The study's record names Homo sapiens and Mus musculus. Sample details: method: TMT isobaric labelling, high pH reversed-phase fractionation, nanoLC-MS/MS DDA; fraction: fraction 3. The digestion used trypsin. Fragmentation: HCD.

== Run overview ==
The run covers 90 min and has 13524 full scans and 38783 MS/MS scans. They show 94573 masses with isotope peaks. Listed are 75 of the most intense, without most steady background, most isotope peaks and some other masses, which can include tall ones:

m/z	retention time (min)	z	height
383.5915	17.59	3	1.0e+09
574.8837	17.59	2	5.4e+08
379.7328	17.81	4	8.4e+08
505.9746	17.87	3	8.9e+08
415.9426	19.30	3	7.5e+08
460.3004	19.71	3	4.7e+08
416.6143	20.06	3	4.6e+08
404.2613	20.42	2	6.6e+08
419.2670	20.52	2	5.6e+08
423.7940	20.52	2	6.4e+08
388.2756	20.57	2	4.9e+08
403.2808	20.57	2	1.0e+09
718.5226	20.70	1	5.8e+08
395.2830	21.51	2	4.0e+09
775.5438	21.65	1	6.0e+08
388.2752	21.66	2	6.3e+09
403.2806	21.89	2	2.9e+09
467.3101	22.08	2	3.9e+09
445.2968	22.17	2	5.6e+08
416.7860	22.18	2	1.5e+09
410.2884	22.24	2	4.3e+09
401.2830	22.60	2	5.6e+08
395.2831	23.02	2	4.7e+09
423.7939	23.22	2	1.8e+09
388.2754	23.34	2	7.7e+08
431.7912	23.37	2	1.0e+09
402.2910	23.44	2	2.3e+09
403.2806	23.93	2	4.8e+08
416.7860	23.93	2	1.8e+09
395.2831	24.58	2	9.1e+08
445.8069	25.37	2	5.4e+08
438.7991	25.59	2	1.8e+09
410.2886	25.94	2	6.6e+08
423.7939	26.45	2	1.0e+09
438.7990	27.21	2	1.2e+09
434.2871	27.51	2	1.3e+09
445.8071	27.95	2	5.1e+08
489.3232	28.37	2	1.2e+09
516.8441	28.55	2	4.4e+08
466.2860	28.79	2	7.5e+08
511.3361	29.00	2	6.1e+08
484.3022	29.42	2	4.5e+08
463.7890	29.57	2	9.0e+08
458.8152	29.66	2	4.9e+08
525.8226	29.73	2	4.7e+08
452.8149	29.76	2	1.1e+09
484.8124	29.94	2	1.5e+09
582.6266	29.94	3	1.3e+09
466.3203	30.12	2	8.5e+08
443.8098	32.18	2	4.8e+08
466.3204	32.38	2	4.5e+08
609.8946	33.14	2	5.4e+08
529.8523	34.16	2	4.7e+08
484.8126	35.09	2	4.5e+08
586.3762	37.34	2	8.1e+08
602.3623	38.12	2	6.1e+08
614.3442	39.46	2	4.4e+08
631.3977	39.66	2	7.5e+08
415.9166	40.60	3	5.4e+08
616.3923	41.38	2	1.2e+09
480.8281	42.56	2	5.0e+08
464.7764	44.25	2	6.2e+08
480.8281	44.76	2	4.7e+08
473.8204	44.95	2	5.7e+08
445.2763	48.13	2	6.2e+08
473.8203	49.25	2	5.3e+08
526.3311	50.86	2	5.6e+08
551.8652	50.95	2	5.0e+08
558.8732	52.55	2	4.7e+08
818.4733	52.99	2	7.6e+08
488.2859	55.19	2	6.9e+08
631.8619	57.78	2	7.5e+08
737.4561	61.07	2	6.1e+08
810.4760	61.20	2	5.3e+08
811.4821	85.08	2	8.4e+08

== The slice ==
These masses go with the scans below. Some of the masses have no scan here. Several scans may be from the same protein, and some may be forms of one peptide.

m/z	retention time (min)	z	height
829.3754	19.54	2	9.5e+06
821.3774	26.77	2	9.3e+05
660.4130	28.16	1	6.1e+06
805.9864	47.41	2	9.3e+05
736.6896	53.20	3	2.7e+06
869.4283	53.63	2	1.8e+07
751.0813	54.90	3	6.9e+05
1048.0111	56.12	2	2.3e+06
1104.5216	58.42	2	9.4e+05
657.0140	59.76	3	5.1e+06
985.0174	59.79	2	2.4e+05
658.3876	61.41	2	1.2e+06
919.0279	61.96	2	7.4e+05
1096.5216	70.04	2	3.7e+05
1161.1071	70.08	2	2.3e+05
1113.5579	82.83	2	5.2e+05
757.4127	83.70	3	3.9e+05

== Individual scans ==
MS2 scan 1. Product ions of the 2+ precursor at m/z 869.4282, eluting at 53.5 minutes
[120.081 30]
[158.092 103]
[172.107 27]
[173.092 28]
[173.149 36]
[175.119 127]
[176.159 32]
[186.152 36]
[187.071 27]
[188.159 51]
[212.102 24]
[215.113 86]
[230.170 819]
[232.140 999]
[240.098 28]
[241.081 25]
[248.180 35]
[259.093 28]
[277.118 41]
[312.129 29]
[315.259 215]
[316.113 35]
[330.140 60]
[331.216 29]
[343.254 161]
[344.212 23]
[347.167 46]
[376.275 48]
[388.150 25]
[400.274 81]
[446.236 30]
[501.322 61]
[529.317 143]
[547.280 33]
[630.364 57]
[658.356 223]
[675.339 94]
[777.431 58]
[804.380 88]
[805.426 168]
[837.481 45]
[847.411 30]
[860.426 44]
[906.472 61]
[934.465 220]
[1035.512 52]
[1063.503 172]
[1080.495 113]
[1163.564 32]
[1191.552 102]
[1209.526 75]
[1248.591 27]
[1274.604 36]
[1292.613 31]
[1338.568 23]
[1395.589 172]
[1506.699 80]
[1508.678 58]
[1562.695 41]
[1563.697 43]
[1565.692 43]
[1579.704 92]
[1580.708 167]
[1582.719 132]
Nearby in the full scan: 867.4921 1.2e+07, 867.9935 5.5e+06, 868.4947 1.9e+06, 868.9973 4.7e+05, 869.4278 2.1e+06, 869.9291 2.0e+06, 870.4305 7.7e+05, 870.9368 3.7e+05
Peak identities:
175.12	y(1) +R
232.14	y(2) +G
347.17	y(3) +D
446.24	y(4) +V
547.28	y(5) +T
675.34	y(6) +Q
804.38	y(7) +E
1080.50	y(9) +FE
1209.53	y(10) +E
1338.57	y(11) +E
1395.59	y(12) +G
343.25	b(1) +(+229.16)-I
400.27	b(2) +G
529.32	b(3) +E
658.36	b(4) +E
805.43	b(5) +F
934.47	b(6) +E
1063.50	b(7) +E
1191.55	b(8) +Q
1292.61	b(9) +T
1506.70	b(11) +VD
158.09	y(1)-17
215.11	y(2)-17
330.14	y(3)-17
1274.60	b(9)-18
315.26	a(1)
501.32	a(3)
630.36	a(4)
777.43	a(5)
906.47	a(6)
1035.51	a(7)
1163.56	a(8)
860.43	parent-18^2
187.07	internal-GE
241.08	internal-EE-18
259.09	internal-EE
277.12	internal-EF
316.11	internal-GEE
120.08	Imm-F
230.17	intact tag
Top hit: (+229.16)-IGEEFEEQTVDGR
Posterior probability: 0.99
Not ruled out: none found

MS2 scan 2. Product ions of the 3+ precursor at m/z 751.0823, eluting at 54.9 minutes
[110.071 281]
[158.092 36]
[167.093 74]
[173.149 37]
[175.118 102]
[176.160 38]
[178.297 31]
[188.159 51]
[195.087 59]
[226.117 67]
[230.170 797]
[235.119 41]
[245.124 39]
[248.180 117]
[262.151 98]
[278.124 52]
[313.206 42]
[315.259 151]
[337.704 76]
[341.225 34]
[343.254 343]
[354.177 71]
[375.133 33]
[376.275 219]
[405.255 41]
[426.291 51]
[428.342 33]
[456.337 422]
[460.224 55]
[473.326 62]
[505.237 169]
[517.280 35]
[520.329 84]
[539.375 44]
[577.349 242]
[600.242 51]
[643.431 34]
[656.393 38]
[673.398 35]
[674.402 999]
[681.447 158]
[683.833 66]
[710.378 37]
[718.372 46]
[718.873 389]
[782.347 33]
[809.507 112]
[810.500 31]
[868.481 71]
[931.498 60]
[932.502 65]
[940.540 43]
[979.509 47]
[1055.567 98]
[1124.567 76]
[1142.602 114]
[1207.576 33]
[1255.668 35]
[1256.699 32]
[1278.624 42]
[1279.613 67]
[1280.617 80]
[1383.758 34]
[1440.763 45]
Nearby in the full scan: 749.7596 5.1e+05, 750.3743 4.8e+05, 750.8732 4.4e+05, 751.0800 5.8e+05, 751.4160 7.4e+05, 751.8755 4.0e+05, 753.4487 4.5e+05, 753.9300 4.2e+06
Peak identities: none made
Top hit: not identified

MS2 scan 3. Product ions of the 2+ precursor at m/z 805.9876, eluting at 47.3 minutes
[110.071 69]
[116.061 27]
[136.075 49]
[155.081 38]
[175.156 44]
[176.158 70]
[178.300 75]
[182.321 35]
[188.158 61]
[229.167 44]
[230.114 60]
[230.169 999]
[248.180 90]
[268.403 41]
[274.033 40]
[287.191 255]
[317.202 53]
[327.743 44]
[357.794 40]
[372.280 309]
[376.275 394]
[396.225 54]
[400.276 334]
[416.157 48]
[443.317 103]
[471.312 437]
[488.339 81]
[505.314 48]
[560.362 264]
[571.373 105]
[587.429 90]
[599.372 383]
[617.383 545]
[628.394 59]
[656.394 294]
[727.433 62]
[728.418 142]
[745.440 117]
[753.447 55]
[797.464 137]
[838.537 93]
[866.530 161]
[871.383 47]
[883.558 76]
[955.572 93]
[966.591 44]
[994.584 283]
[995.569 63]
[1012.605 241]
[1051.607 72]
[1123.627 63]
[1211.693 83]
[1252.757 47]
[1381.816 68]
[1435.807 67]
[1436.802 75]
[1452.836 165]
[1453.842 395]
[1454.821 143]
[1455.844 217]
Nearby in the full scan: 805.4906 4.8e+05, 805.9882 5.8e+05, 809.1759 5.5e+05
Peak identities:
376.28	y(1) +K(+229.16)
560.36	y(3) +PS
617.38	y(4) +G
745.44	y(5) +Q
955.57	y(7) +PL
1012.61	y(8) +G
1211.69	y(10) +AQ
287.19	b(1) +(+229.16)-G
400.28	b(2) +L
471.31	b(3) +A
599.37	b(4) +Q
656.39	b(5) +G
753.45	b(6) +P
866.53	b(7) +L
994.58	b(8) +Q
1051.61	b(9) +G
727.43	y(5)-18
728.42	y(5)-17
995.57	y(8)-17
1123.63	y(9)-17
372.28	a(2)
443.32	a(3)
571.37	a(4)
628.39	a(5)
838.54	a(7)
966.59	a(8)
797.46	parent-17^2
155.08	internal-GP
396.23	internal-QGPL
230.17	intact tag
Top hit: (+229.16)-GLAQGPLQGPSK(+229.16)
Posterior probability: 0.99
Not ruled out: none found

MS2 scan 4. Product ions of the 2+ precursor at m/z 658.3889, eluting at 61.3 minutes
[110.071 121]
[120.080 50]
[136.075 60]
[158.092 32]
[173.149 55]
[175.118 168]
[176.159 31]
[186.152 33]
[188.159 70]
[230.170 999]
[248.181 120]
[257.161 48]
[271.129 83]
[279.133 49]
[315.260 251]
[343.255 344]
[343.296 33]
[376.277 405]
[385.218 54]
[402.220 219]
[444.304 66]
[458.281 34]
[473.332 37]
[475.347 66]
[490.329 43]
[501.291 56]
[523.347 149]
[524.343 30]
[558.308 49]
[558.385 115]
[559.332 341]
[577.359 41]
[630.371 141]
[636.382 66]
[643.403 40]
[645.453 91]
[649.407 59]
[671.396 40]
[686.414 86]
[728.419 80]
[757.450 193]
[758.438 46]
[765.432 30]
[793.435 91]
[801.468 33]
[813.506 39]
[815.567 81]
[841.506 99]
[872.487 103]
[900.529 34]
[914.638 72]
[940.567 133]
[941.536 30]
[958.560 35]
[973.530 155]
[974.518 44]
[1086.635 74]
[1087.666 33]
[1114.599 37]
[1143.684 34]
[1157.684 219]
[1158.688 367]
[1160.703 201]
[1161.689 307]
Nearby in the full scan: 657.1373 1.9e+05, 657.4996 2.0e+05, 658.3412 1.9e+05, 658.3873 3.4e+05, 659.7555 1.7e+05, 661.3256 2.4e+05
Peak identities:
376.28	y(1) +K(+229.16)
523.35	y(2) +F
686.41	y(3) +Y
757.45	y(4) +A
872.49	y(5) +D
973.53	y(6) +T
343.26	b(1) +(+229.16)-L
444.30	b(2) +T
559.33	b(3) +D
630.37	b(4) +A
793.44	b(5) +Y
315.26	a(1)
120.08	Imm-F
136.08	Imm-Y
230.17	intact tag
Top hit: (+229.16)-LTDAYFK(+229.16)
Posterior probability: 0.99
Not ruled out: none found

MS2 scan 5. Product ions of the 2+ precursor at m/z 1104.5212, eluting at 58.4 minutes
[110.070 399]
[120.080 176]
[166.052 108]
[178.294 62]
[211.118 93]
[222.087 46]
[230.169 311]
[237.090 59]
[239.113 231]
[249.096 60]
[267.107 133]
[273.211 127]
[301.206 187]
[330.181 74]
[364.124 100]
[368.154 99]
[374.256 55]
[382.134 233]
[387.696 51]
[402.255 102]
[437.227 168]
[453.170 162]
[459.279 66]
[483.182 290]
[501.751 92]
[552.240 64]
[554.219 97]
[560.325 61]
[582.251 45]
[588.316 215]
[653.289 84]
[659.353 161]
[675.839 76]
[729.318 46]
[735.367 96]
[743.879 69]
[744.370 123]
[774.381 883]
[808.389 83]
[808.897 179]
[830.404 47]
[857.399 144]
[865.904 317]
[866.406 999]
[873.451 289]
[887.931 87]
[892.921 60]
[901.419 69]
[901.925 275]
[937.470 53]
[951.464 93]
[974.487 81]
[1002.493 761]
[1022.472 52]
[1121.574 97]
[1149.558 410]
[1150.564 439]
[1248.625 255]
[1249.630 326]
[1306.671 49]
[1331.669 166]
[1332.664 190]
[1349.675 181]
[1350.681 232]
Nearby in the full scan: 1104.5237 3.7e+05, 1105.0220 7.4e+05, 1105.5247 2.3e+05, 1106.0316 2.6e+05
Peak identities:
166.05	y(1) +M(+15.99)
237.09	y(2) +A
301.21	b(1) +(+229.16)-A
402.26	b(2) +T
459.28	b(3) +G
588.32	b(4) +E
659.35	b(5) +A
774.38	b(6) +D
873.45	b(7) +V
1002.49	b(8) +E
1149.56	b(9) +F
1248.63	b(10) +V
1349.68	b(11) +T
808.39	b(13)^2 +HE
865.90	b(14)^2 +D
901.42	b(15)^2 +A
1331.67	b(11)-18
273.21	a(1)
374.26	a(2)
560.33	a(4)
211.12	internal-TH-28
239.11	internal-TH
249.10	internal-HE-18
267.11	internal-HE
364.12	internal-HED-18
368.15	internal-THE
382.13	internal-HED
453.17	internal-HEDA
483.18	internal-THED
110.07	Imm-H
120.08	Imm-F
230.17	intact tag
1150.56	b(9)+i
1249.63	b(10)+i
1332.66	b(11)-18+i
1350.68	b(11)+i
Top hit: (+229.16)-ATGEADVEFVTHEDAVAAM(+15.99)
Posterior probability: 0.99
Not ruled out: none found

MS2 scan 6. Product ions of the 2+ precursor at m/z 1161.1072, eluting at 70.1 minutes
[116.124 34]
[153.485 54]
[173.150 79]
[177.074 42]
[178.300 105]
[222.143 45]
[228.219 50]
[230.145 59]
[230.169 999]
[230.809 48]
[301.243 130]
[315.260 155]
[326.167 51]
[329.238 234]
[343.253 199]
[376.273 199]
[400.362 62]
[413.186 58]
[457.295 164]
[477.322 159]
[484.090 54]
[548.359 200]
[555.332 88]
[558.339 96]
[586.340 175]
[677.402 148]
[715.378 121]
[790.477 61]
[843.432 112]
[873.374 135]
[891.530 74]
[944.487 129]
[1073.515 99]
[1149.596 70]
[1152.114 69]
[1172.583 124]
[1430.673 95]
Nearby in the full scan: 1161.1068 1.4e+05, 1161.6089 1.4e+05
Peak identities:
376.27	y(1) +K(+229.16)
477.32	y(2) +T
548.36	y(3) +A
677.40	y(4) +E
790.48	y(5) +I
891.53	y(6) +T
1149.60	y(8) +EE
329.24	b(1) +(+229.16)-V
457.30	b(2) +Q
586.34	b(3) +E
715.38	b(4) +E
843.43	b(5) +Q
944.49	b(6) +T
1073.52	b(7) +E
1172.58	b(8) +V
1430.67	b(10) +EE
301.24	a(1)
558.34	a(3)
1152.11	parent-18^2
230.17	intact tag
Top hit: (+229.16)-VQEEQTEVEETIEATK(+229.16)
Posterior probability: 0.99
Not ruled out: none found

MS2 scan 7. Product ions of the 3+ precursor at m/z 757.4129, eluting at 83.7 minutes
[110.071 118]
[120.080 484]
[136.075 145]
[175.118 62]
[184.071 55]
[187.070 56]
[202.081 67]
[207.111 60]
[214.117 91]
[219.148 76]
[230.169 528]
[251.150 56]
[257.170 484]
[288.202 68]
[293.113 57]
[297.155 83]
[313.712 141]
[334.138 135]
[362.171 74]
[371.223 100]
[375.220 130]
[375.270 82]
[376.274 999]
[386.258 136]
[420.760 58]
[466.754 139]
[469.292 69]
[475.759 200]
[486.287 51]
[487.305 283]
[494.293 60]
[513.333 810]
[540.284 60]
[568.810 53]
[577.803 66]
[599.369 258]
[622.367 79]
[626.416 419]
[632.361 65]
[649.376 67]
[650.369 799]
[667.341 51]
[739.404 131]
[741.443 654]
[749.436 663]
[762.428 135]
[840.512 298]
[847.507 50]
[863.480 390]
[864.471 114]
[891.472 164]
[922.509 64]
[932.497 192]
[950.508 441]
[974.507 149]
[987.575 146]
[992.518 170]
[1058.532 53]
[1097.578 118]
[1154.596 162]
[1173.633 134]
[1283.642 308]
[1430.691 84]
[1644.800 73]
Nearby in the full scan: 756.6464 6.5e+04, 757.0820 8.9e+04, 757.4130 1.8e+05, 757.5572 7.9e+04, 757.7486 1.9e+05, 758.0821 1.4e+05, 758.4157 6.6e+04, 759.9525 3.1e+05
Peak identities:
376.27	y(1) +K(+229.16)
513.33	y(2) +H
257.17	y(2)^2
626.42	y(3) +L
313.71	y(3)^2
741.44	y(4) +D
371.22	y(4)^2
840.51	y(5) +V
420.76	y(5)^2
987.58	y(6) +F
494.29	y(6)^2
1173.63	y(8) +GE
992.52	y(15)^2
386.26	b(2) +(+229.16)-GV
487.31	b(3) +T
650.37	b(4) +Y
749.44	b(5) +V
863.48	b(6) +N
950.51	b(7) +S
1097.58	b(8) +F
1154.60	b(9) +G
1283.64	b(10) +E
1644.80	b(13) +FVD
469.29	b(3)-18
632.36	b(4)-18
932.50	b(7)-18
922.51	a(7)
184.07	internal-NS-18
187.07	internal-GE
202.08	internal-NS
214.12	internal-VN
251.15	internal-LH
334.14	internal-FGE
362.17	internal-FVD
110.07	Imm-H
120.08	Imm-F
136.08	Imm-Y
230.17	intact tag
Top hit: (+229.16)-GVTYVNSFGEFVDLHK(+229.16)
Posterior probability: 0.99
Not ruled out: none found

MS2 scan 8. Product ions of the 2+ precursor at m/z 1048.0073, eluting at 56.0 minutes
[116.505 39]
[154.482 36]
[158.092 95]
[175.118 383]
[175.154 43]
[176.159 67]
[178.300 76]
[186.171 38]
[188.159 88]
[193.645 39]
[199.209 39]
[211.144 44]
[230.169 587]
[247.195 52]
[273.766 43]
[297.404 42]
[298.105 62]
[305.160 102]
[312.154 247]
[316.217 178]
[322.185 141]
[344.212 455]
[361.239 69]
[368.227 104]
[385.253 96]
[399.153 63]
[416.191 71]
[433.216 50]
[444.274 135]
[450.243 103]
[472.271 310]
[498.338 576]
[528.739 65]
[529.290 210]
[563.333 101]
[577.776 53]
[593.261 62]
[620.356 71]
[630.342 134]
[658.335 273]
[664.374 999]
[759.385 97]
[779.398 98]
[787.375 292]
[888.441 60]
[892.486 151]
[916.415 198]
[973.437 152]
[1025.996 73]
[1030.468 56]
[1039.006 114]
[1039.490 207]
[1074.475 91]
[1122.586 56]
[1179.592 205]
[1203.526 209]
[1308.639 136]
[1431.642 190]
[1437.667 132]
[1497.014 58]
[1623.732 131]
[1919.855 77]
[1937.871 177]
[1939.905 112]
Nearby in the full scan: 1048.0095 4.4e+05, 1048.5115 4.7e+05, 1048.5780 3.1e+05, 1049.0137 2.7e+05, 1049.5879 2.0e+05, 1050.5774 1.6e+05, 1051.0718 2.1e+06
Peak identities:
175.12	y(1) +R
322.19	y(2) +F
450.24	y(3) +Q
563.33	y(4) +L
664.37	y(5) +T
779.40	y(6) +D
892.49	y(7) +I
1122.59	y(9) +TE
1179.59	y(10) +G
1308.64	y(11) +E
1437.67	y(12) +E
1623.73	y(14) +GE
344.21	b(1) +(+229.16)-N
472.27	b(2) +Q
529.29	b(3) +G
658.34	b(4) +E
787.38	b(5) +E
916.42	b(6) +E
973.44	b(7) +G
1074.48	b(8) +T
1203.53	b(9) +E
1431.64	b(11) +ID
158.09	y(1)-17
305.16	y(2)-17
433.22	y(3)-17
316.22	a(1)
444.27	a(2)
630.34	a(4)
1039.01	parent-18^2
1039.49	parent-17^2
230.17	intact tag
Top hit: (+229.16)-NQGEEEGTEIDTLQFR
Posterior probability: 0.99
Not ruled out: none found

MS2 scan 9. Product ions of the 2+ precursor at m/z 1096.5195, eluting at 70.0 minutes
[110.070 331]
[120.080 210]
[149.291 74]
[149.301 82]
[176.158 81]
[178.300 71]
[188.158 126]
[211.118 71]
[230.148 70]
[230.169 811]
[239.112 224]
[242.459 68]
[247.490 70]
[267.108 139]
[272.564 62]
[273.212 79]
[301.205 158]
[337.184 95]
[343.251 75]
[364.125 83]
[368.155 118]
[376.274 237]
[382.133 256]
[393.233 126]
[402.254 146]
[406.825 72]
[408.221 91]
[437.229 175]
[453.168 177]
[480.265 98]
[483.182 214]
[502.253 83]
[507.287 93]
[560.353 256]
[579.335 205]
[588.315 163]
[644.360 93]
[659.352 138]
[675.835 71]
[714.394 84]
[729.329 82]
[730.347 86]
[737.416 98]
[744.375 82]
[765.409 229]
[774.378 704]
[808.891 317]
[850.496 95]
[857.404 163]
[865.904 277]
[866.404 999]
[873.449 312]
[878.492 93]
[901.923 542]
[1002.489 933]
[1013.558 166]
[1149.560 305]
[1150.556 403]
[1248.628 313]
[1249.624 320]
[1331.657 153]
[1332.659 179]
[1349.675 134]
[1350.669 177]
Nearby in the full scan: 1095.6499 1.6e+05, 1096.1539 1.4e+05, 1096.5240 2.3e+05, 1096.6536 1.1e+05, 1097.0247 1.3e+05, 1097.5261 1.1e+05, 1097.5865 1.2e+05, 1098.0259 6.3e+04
Against scan 5, the neutral mass is about 16.00 Da lighter. The peaks in common include that scan's b(5), b(6), b(7), b(8), b(9), b(10), b(11) and b(14)^2.
Peak identities:
301.21	b(1) +(+229.16)-A
402.25	b(2) +T
588.32	b(4) +GE
659.35	b(5) +A
774.38	b(6) +D
873.45	b(7) +V
1002.49	b(8) +E
1149.56	b(9) +F
1248.63	b(10) +V
1349.68	b(11) +T
865.90	b(14)^2 +HED
1331.66	b(11)-18
273.21	a(1)
364.13	internal-HED-18
368.16	internal-THE
382.13	internal-HED
453.17	internal-HEDA
483.18	internal-THED
110.07	Imm-H
120.08	Imm-F
230.17	intact tag
1150.56	b(9)+i
1249.62	b(10)+i
1332.66	b(11)-18+i
1350.67	b(11)+i
Top hit: (+229.16)-ATGEADVEFVTHEDAVAAM
Posterior probability: 0.99
Not ruled out: none found

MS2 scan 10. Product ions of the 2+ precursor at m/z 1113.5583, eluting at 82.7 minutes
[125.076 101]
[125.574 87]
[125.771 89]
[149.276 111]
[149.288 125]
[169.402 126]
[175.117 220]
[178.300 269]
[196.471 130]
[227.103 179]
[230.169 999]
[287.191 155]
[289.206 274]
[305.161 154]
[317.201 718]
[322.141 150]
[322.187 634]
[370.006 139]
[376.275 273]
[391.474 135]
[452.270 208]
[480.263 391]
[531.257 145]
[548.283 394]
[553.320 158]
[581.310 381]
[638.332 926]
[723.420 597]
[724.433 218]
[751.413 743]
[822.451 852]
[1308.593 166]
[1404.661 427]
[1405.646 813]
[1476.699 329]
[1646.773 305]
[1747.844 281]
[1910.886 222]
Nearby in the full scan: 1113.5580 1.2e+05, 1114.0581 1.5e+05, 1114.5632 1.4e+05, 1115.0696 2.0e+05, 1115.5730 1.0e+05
Peak identities:
175.12	y(1) +R
322.19	y(2) +F
548.28	y(4) +PE
1404.66	y(11)
317.20	b(1) +(+229.16)-S
480.26	b(2) +Y
581.31	b(3) +T
638.33	b(4) +G
751.41	b(5) +L
822.45	b(6) +A
305.16	y(2)-17
531.26	y(4)-17
289.21	a(1)
452.27	a(2)
553.32	a(3)
723.42	a(5)
227.10	internal-PE
230.17	intact tag
Top hit: (+229.16)-SYTGLAPGYTYQFPEFR
Posterior probability: 0.99
Not ruled out: none found

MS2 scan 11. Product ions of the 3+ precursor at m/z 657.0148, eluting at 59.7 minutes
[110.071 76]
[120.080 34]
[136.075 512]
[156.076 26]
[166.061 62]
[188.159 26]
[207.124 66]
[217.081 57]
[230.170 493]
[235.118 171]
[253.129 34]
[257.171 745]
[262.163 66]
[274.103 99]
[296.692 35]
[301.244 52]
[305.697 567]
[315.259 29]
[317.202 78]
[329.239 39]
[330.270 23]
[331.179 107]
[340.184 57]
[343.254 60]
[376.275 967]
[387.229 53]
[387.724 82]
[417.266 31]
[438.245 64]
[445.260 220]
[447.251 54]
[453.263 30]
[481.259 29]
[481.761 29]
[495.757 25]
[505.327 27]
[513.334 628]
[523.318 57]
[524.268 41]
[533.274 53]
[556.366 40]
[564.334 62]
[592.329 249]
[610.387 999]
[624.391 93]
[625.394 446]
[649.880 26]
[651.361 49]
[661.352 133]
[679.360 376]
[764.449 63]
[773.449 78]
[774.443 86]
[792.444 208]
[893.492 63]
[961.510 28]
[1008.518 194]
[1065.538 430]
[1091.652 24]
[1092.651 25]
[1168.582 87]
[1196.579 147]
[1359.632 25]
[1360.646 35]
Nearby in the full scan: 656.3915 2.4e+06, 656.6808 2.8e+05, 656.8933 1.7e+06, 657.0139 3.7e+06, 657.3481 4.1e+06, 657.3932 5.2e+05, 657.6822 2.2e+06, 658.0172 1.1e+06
Peak identities:
376.28	y(1) +K(+229.16)
513.33	y(2) +H
257.17	y(2)^2
610.39	y(3) +P
305.70	y(3)^2
773.45	y(4) +Y
387.23	y(4)^2
961.51	y(6) +GM
481.26	y(6)^2
317.20	b(1) +(+229.16)-S
445.26	b(2) +Q
592.33	b(3) +F
679.36	b(4) +S
792.44	b(5) +L
893.49	b(6) +T
1008.52	b(7) +N(+0.98)
1065.54	b(8) +G
1196.58	b(9) +M
1359.63	b(10) +Y
661.35	b(4)-18
417.27	a(2)
564.33	a(3)
651.36	a(4)
764.45	a(5)
1168.58	a(9)
207.12	internal-PH-28
217.08	internal-TN(+0.98)
235.12	internal-PH
274.10	internal-TN(+0.98)G
110.07	Imm-H
120.08	Imm-F
136.08	Imm-Y
230.17	intact tag
481.76	y(6)^2+i
1360.65	b(10)+i
Top hit: (+229.16)-SQFSLTN(+0.98)GMYPHK(+229.16)
Posterior probability: 0.99
Not ruled out: none found

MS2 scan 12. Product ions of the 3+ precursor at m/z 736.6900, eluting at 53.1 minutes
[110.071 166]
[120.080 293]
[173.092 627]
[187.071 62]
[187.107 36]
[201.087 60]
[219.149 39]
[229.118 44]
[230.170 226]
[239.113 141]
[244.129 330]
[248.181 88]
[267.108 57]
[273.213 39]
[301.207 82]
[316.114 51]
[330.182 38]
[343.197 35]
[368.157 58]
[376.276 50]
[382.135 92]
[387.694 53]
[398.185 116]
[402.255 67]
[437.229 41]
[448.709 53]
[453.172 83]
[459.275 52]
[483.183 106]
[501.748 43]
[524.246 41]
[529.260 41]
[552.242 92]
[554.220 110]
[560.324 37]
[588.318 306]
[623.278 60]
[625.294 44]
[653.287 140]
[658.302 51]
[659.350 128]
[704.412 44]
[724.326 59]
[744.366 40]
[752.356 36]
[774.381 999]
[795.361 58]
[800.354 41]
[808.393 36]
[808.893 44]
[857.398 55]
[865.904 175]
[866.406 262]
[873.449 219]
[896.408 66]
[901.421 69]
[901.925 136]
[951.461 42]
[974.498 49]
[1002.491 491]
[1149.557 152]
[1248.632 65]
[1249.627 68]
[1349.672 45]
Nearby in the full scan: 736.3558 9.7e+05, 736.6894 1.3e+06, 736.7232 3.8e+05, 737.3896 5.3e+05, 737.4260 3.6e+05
Same neutral mass as scan 5, at another charge, but 5 min earlier. Recurring here: that scan's b(7), b(8), b(9), b(10), b(11), b(13)^2, b(14)^2 and b(15)^2.
Peak identities:
301.21	b(1) +(+229.16)-A
402.26	b(2) +T
459.28	b(3) +G
588.32	b(4) +E
659.35	b(5) +A
774.38	b(6) +D
873.45	b(7) +V
1002.49	b(8) +E
1149.56	b(9) +F
1248.63	b(10) +V
1349.67	b(11) +T
808.39	b(13)^2 +HE
865.90	b(14)^2 +D
901.42	b(15)^2 +A
173.09	y(2)-64
244.13	y(3)-64
343.20	y(4)-64
529.26	y(6)-64
658.30	y(7)-64
795.36	y(8)-64
896.41	y(9)-64
273.21	a(1)
560.32	a(4)
974.50	a(8)
187.07	internal-GE
201.09	internal-EA
229.12	internal-VE
239.11	internal-TH
267.11	internal-HE
316.11	internal-EAD
368.16	internal-THE
382.14	internal-HED
453.17	internal-HEDA
483.18	internal-THED
110.07	Imm-H
120.08	Imm-F
230.17	intact tag
808.89	b(13)^2+i
866.41	b(14)^2+i
901.93	b(15)^2+i
1249.63	b(10)+i
Top hit: (+229.16)-ATGEADVEFVTHEDAVAAM(+15.99)
Posterior probability: 0.90
Not ruled out: none found

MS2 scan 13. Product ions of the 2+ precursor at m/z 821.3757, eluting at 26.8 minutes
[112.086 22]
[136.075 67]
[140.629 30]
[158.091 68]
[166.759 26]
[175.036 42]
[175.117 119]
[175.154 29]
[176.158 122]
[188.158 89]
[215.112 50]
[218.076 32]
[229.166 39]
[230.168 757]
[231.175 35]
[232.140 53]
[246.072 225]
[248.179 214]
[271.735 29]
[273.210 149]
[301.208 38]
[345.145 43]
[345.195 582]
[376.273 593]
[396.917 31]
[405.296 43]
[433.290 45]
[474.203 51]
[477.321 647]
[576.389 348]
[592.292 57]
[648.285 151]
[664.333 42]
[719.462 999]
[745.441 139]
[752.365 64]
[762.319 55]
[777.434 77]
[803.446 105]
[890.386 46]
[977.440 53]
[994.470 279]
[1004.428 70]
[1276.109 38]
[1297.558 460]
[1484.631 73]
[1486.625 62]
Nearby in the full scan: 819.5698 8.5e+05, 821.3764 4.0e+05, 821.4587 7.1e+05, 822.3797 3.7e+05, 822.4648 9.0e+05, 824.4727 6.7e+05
Peak identities:
175.12	y(1) +R
232.14	y(2) +G
752.37	y(8)
994.47	y(10) +NQ
1297.56	y(13) +GMD
345.20	b(1) +(+229.16)-D
648.29	b(4) +GMD
762.32	b(5) +N
890.39	b(6) +Q
1004.43	b(8) +GG
158.09	y(1)-17
215.11	y(2)-17
977.44	y(10)-17
112.09	Imm-R-17
136.08	Imm-Y
230.17	intact tag
Top hit: (+229.16)-DGMDNQGGYGSVGR
Posterior probability: 0.99
Not ruled out: none found

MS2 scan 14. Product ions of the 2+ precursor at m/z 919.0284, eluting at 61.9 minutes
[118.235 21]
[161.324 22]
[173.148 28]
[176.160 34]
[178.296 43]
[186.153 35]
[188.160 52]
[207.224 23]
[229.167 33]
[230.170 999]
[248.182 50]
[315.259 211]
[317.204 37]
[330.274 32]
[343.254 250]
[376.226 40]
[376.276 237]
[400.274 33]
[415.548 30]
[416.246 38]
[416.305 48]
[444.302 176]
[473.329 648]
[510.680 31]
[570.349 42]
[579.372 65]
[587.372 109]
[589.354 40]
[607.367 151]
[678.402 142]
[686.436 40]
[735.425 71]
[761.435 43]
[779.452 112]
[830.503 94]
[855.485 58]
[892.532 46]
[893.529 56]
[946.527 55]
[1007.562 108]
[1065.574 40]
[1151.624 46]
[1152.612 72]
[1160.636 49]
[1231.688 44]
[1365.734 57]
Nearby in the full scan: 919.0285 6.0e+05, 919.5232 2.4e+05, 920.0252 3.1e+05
Peak identities:
376.28	y(1) +K(+229.16)
473.33	y(2) +P
587.37	y(3) +N
686.44	y(4) +V
343.25	b(1) +(+229.16)-L
444.30	b(2) +T
607.37	b(3) +Y
678.40	b(4) +A
779.45	b(5) +T
892.53	b(6) +I
1007.56	b(7) +D
1151.62	b(9) +GS
570.35	y(3)-17
589.35	b(3)-18
761.44	b(5)-18
315.26	a(1)
416.31	a(2)
579.37	a(3)
230.17	intact tag
Top hit: (+229.16)-LTYATIDGSVNPK(+229.16)
Posterior probability: 0.99
Not ruled out: none found

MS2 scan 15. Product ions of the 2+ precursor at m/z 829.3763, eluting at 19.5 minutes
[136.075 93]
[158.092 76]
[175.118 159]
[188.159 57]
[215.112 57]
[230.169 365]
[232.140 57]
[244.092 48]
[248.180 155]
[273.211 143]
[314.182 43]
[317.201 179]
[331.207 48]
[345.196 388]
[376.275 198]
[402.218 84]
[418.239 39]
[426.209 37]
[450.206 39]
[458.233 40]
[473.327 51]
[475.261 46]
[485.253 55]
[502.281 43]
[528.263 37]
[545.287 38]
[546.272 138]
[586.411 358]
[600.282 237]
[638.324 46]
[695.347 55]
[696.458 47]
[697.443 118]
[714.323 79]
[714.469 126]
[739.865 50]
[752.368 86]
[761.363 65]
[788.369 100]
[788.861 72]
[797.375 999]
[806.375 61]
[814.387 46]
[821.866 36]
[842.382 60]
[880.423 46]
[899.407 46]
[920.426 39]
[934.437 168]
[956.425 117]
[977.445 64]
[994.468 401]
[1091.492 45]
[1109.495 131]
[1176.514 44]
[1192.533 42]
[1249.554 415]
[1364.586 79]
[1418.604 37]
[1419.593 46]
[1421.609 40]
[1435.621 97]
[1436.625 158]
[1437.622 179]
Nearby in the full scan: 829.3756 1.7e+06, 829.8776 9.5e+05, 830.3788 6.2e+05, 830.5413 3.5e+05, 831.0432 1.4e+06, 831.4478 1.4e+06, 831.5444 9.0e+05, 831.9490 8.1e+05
Compared with scan 13, the neutral mass is about 16.00 Da heavier. Recurring here: scan 13's b(1), y(1), y(2), y(8) and y(10).
Peak identities:
175.12	y(1) +R
232.14	y(2) +G
331.21	y(3) +V
418.24	y(4) +S
475.26	y(5) +G
638.32	y(6) +Y
695.35	y(7) +G
752.37	y(8) +G
880.42	y(9) +Q
994.47	y(10) +N
1109.50	y(11) +D
345.20	b(1) +(+229.16)-D
402.22	b(2) +G
158.09	y(1)-17
215.11	y(2)-17
314.18	y(3)-17
458.23	y(5)-17
977.45	y(10)-17
1091.49	y(11)-18
1192.53	y(12)-64
1249.55	y(13)-64
485.25	b(3)-64
600.28	b(4)-64
714.32	b(5)-64
842.38	b(6)-64
899.41	b(7)-64
956.43	b(8)-64
1176.51	b(10)-64
317.20	a(1)
797.38	parent-64^2
136.08	Imm-Y
230.17	intact tag
Top hit: (+229.16)-DGM(+15.99)DNQGGYGSVGR
Posterior probability: 0.99
Not ruled out: none found

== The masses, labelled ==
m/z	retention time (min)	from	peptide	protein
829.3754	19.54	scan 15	(+229.16)-DGM(+15.99)DNQGGYGSVGR	HNRNPH3
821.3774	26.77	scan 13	(+229.16)-DGMDNQGGYGSVGR	HNRNPH3
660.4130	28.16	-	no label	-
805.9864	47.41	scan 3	(+229.16)-GLAQGPLQGPSK(+229.16)	Ttf2
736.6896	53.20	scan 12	(+229.16)-ATGEADVEFVTHEDAVAAM(+15.99)	HNRNPH3
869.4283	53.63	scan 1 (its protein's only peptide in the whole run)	(+229.16)-IGEEFEEQTVDGR	Crabp2 (rests on one peptide)
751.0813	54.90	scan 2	no label	-
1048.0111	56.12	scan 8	(+229.16)-NQGEEEGTEIDTLQFR	Polr1c
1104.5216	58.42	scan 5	(+229.16)-ATGEADVEFVTHEDAVAAM(+15.99)	HNRNPH3
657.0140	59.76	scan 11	(+229.16)-SQFSLTN(+0.98)GMYPHK(+229.16)	Rpl6
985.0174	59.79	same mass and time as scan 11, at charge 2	(+229.16)-SQFSLTN(+0.98)GMYPHK(+229.16)	Rpl6
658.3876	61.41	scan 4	(+229.16)-LTDAYFK(+229.16)	Rpl6
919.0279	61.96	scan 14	(+229.16)-LTYATIDGSVNPK(+229.16)	Ttf2
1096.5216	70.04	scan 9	(+229.16)-ATGEADVEFVTHEDAVAAM	HNRNPH3
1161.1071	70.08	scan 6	(+229.16)-VQEEQTEVEETIEATK(+229.16)	Nefl
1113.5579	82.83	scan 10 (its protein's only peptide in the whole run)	(+229.16)-SYTGLAPGYTYQFPEFR	Msi1 (rests on one peptide)
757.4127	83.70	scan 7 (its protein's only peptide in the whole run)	(+229.16)-GVTYVNSFGEFVDLHK(+229.16)	Txnrd3 (rests on one peptide)

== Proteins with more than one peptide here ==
- Scans 3 and 14: 2 peptides of Transcription termination factor 2 (Ttf2, Q5NC05). These scans cover residues 293-304 and 1010-1022 of its 1138 residues.
- Scans 4 and 11: 2 peptides of Large ribosomal subunit protein eL6 (Rpl6, P47911). These scans cover residues 220-226 and 281-293 of its 296 residues.
- Scans 5, 9, 12, 13 and 15: 2 peptides of Heterogeneous nuclear ribonucleoprotein H3 (HNRNPH3, P31942, Homo sapiens). These scans cover residues 233-251 and 288-301 of its 346 residues.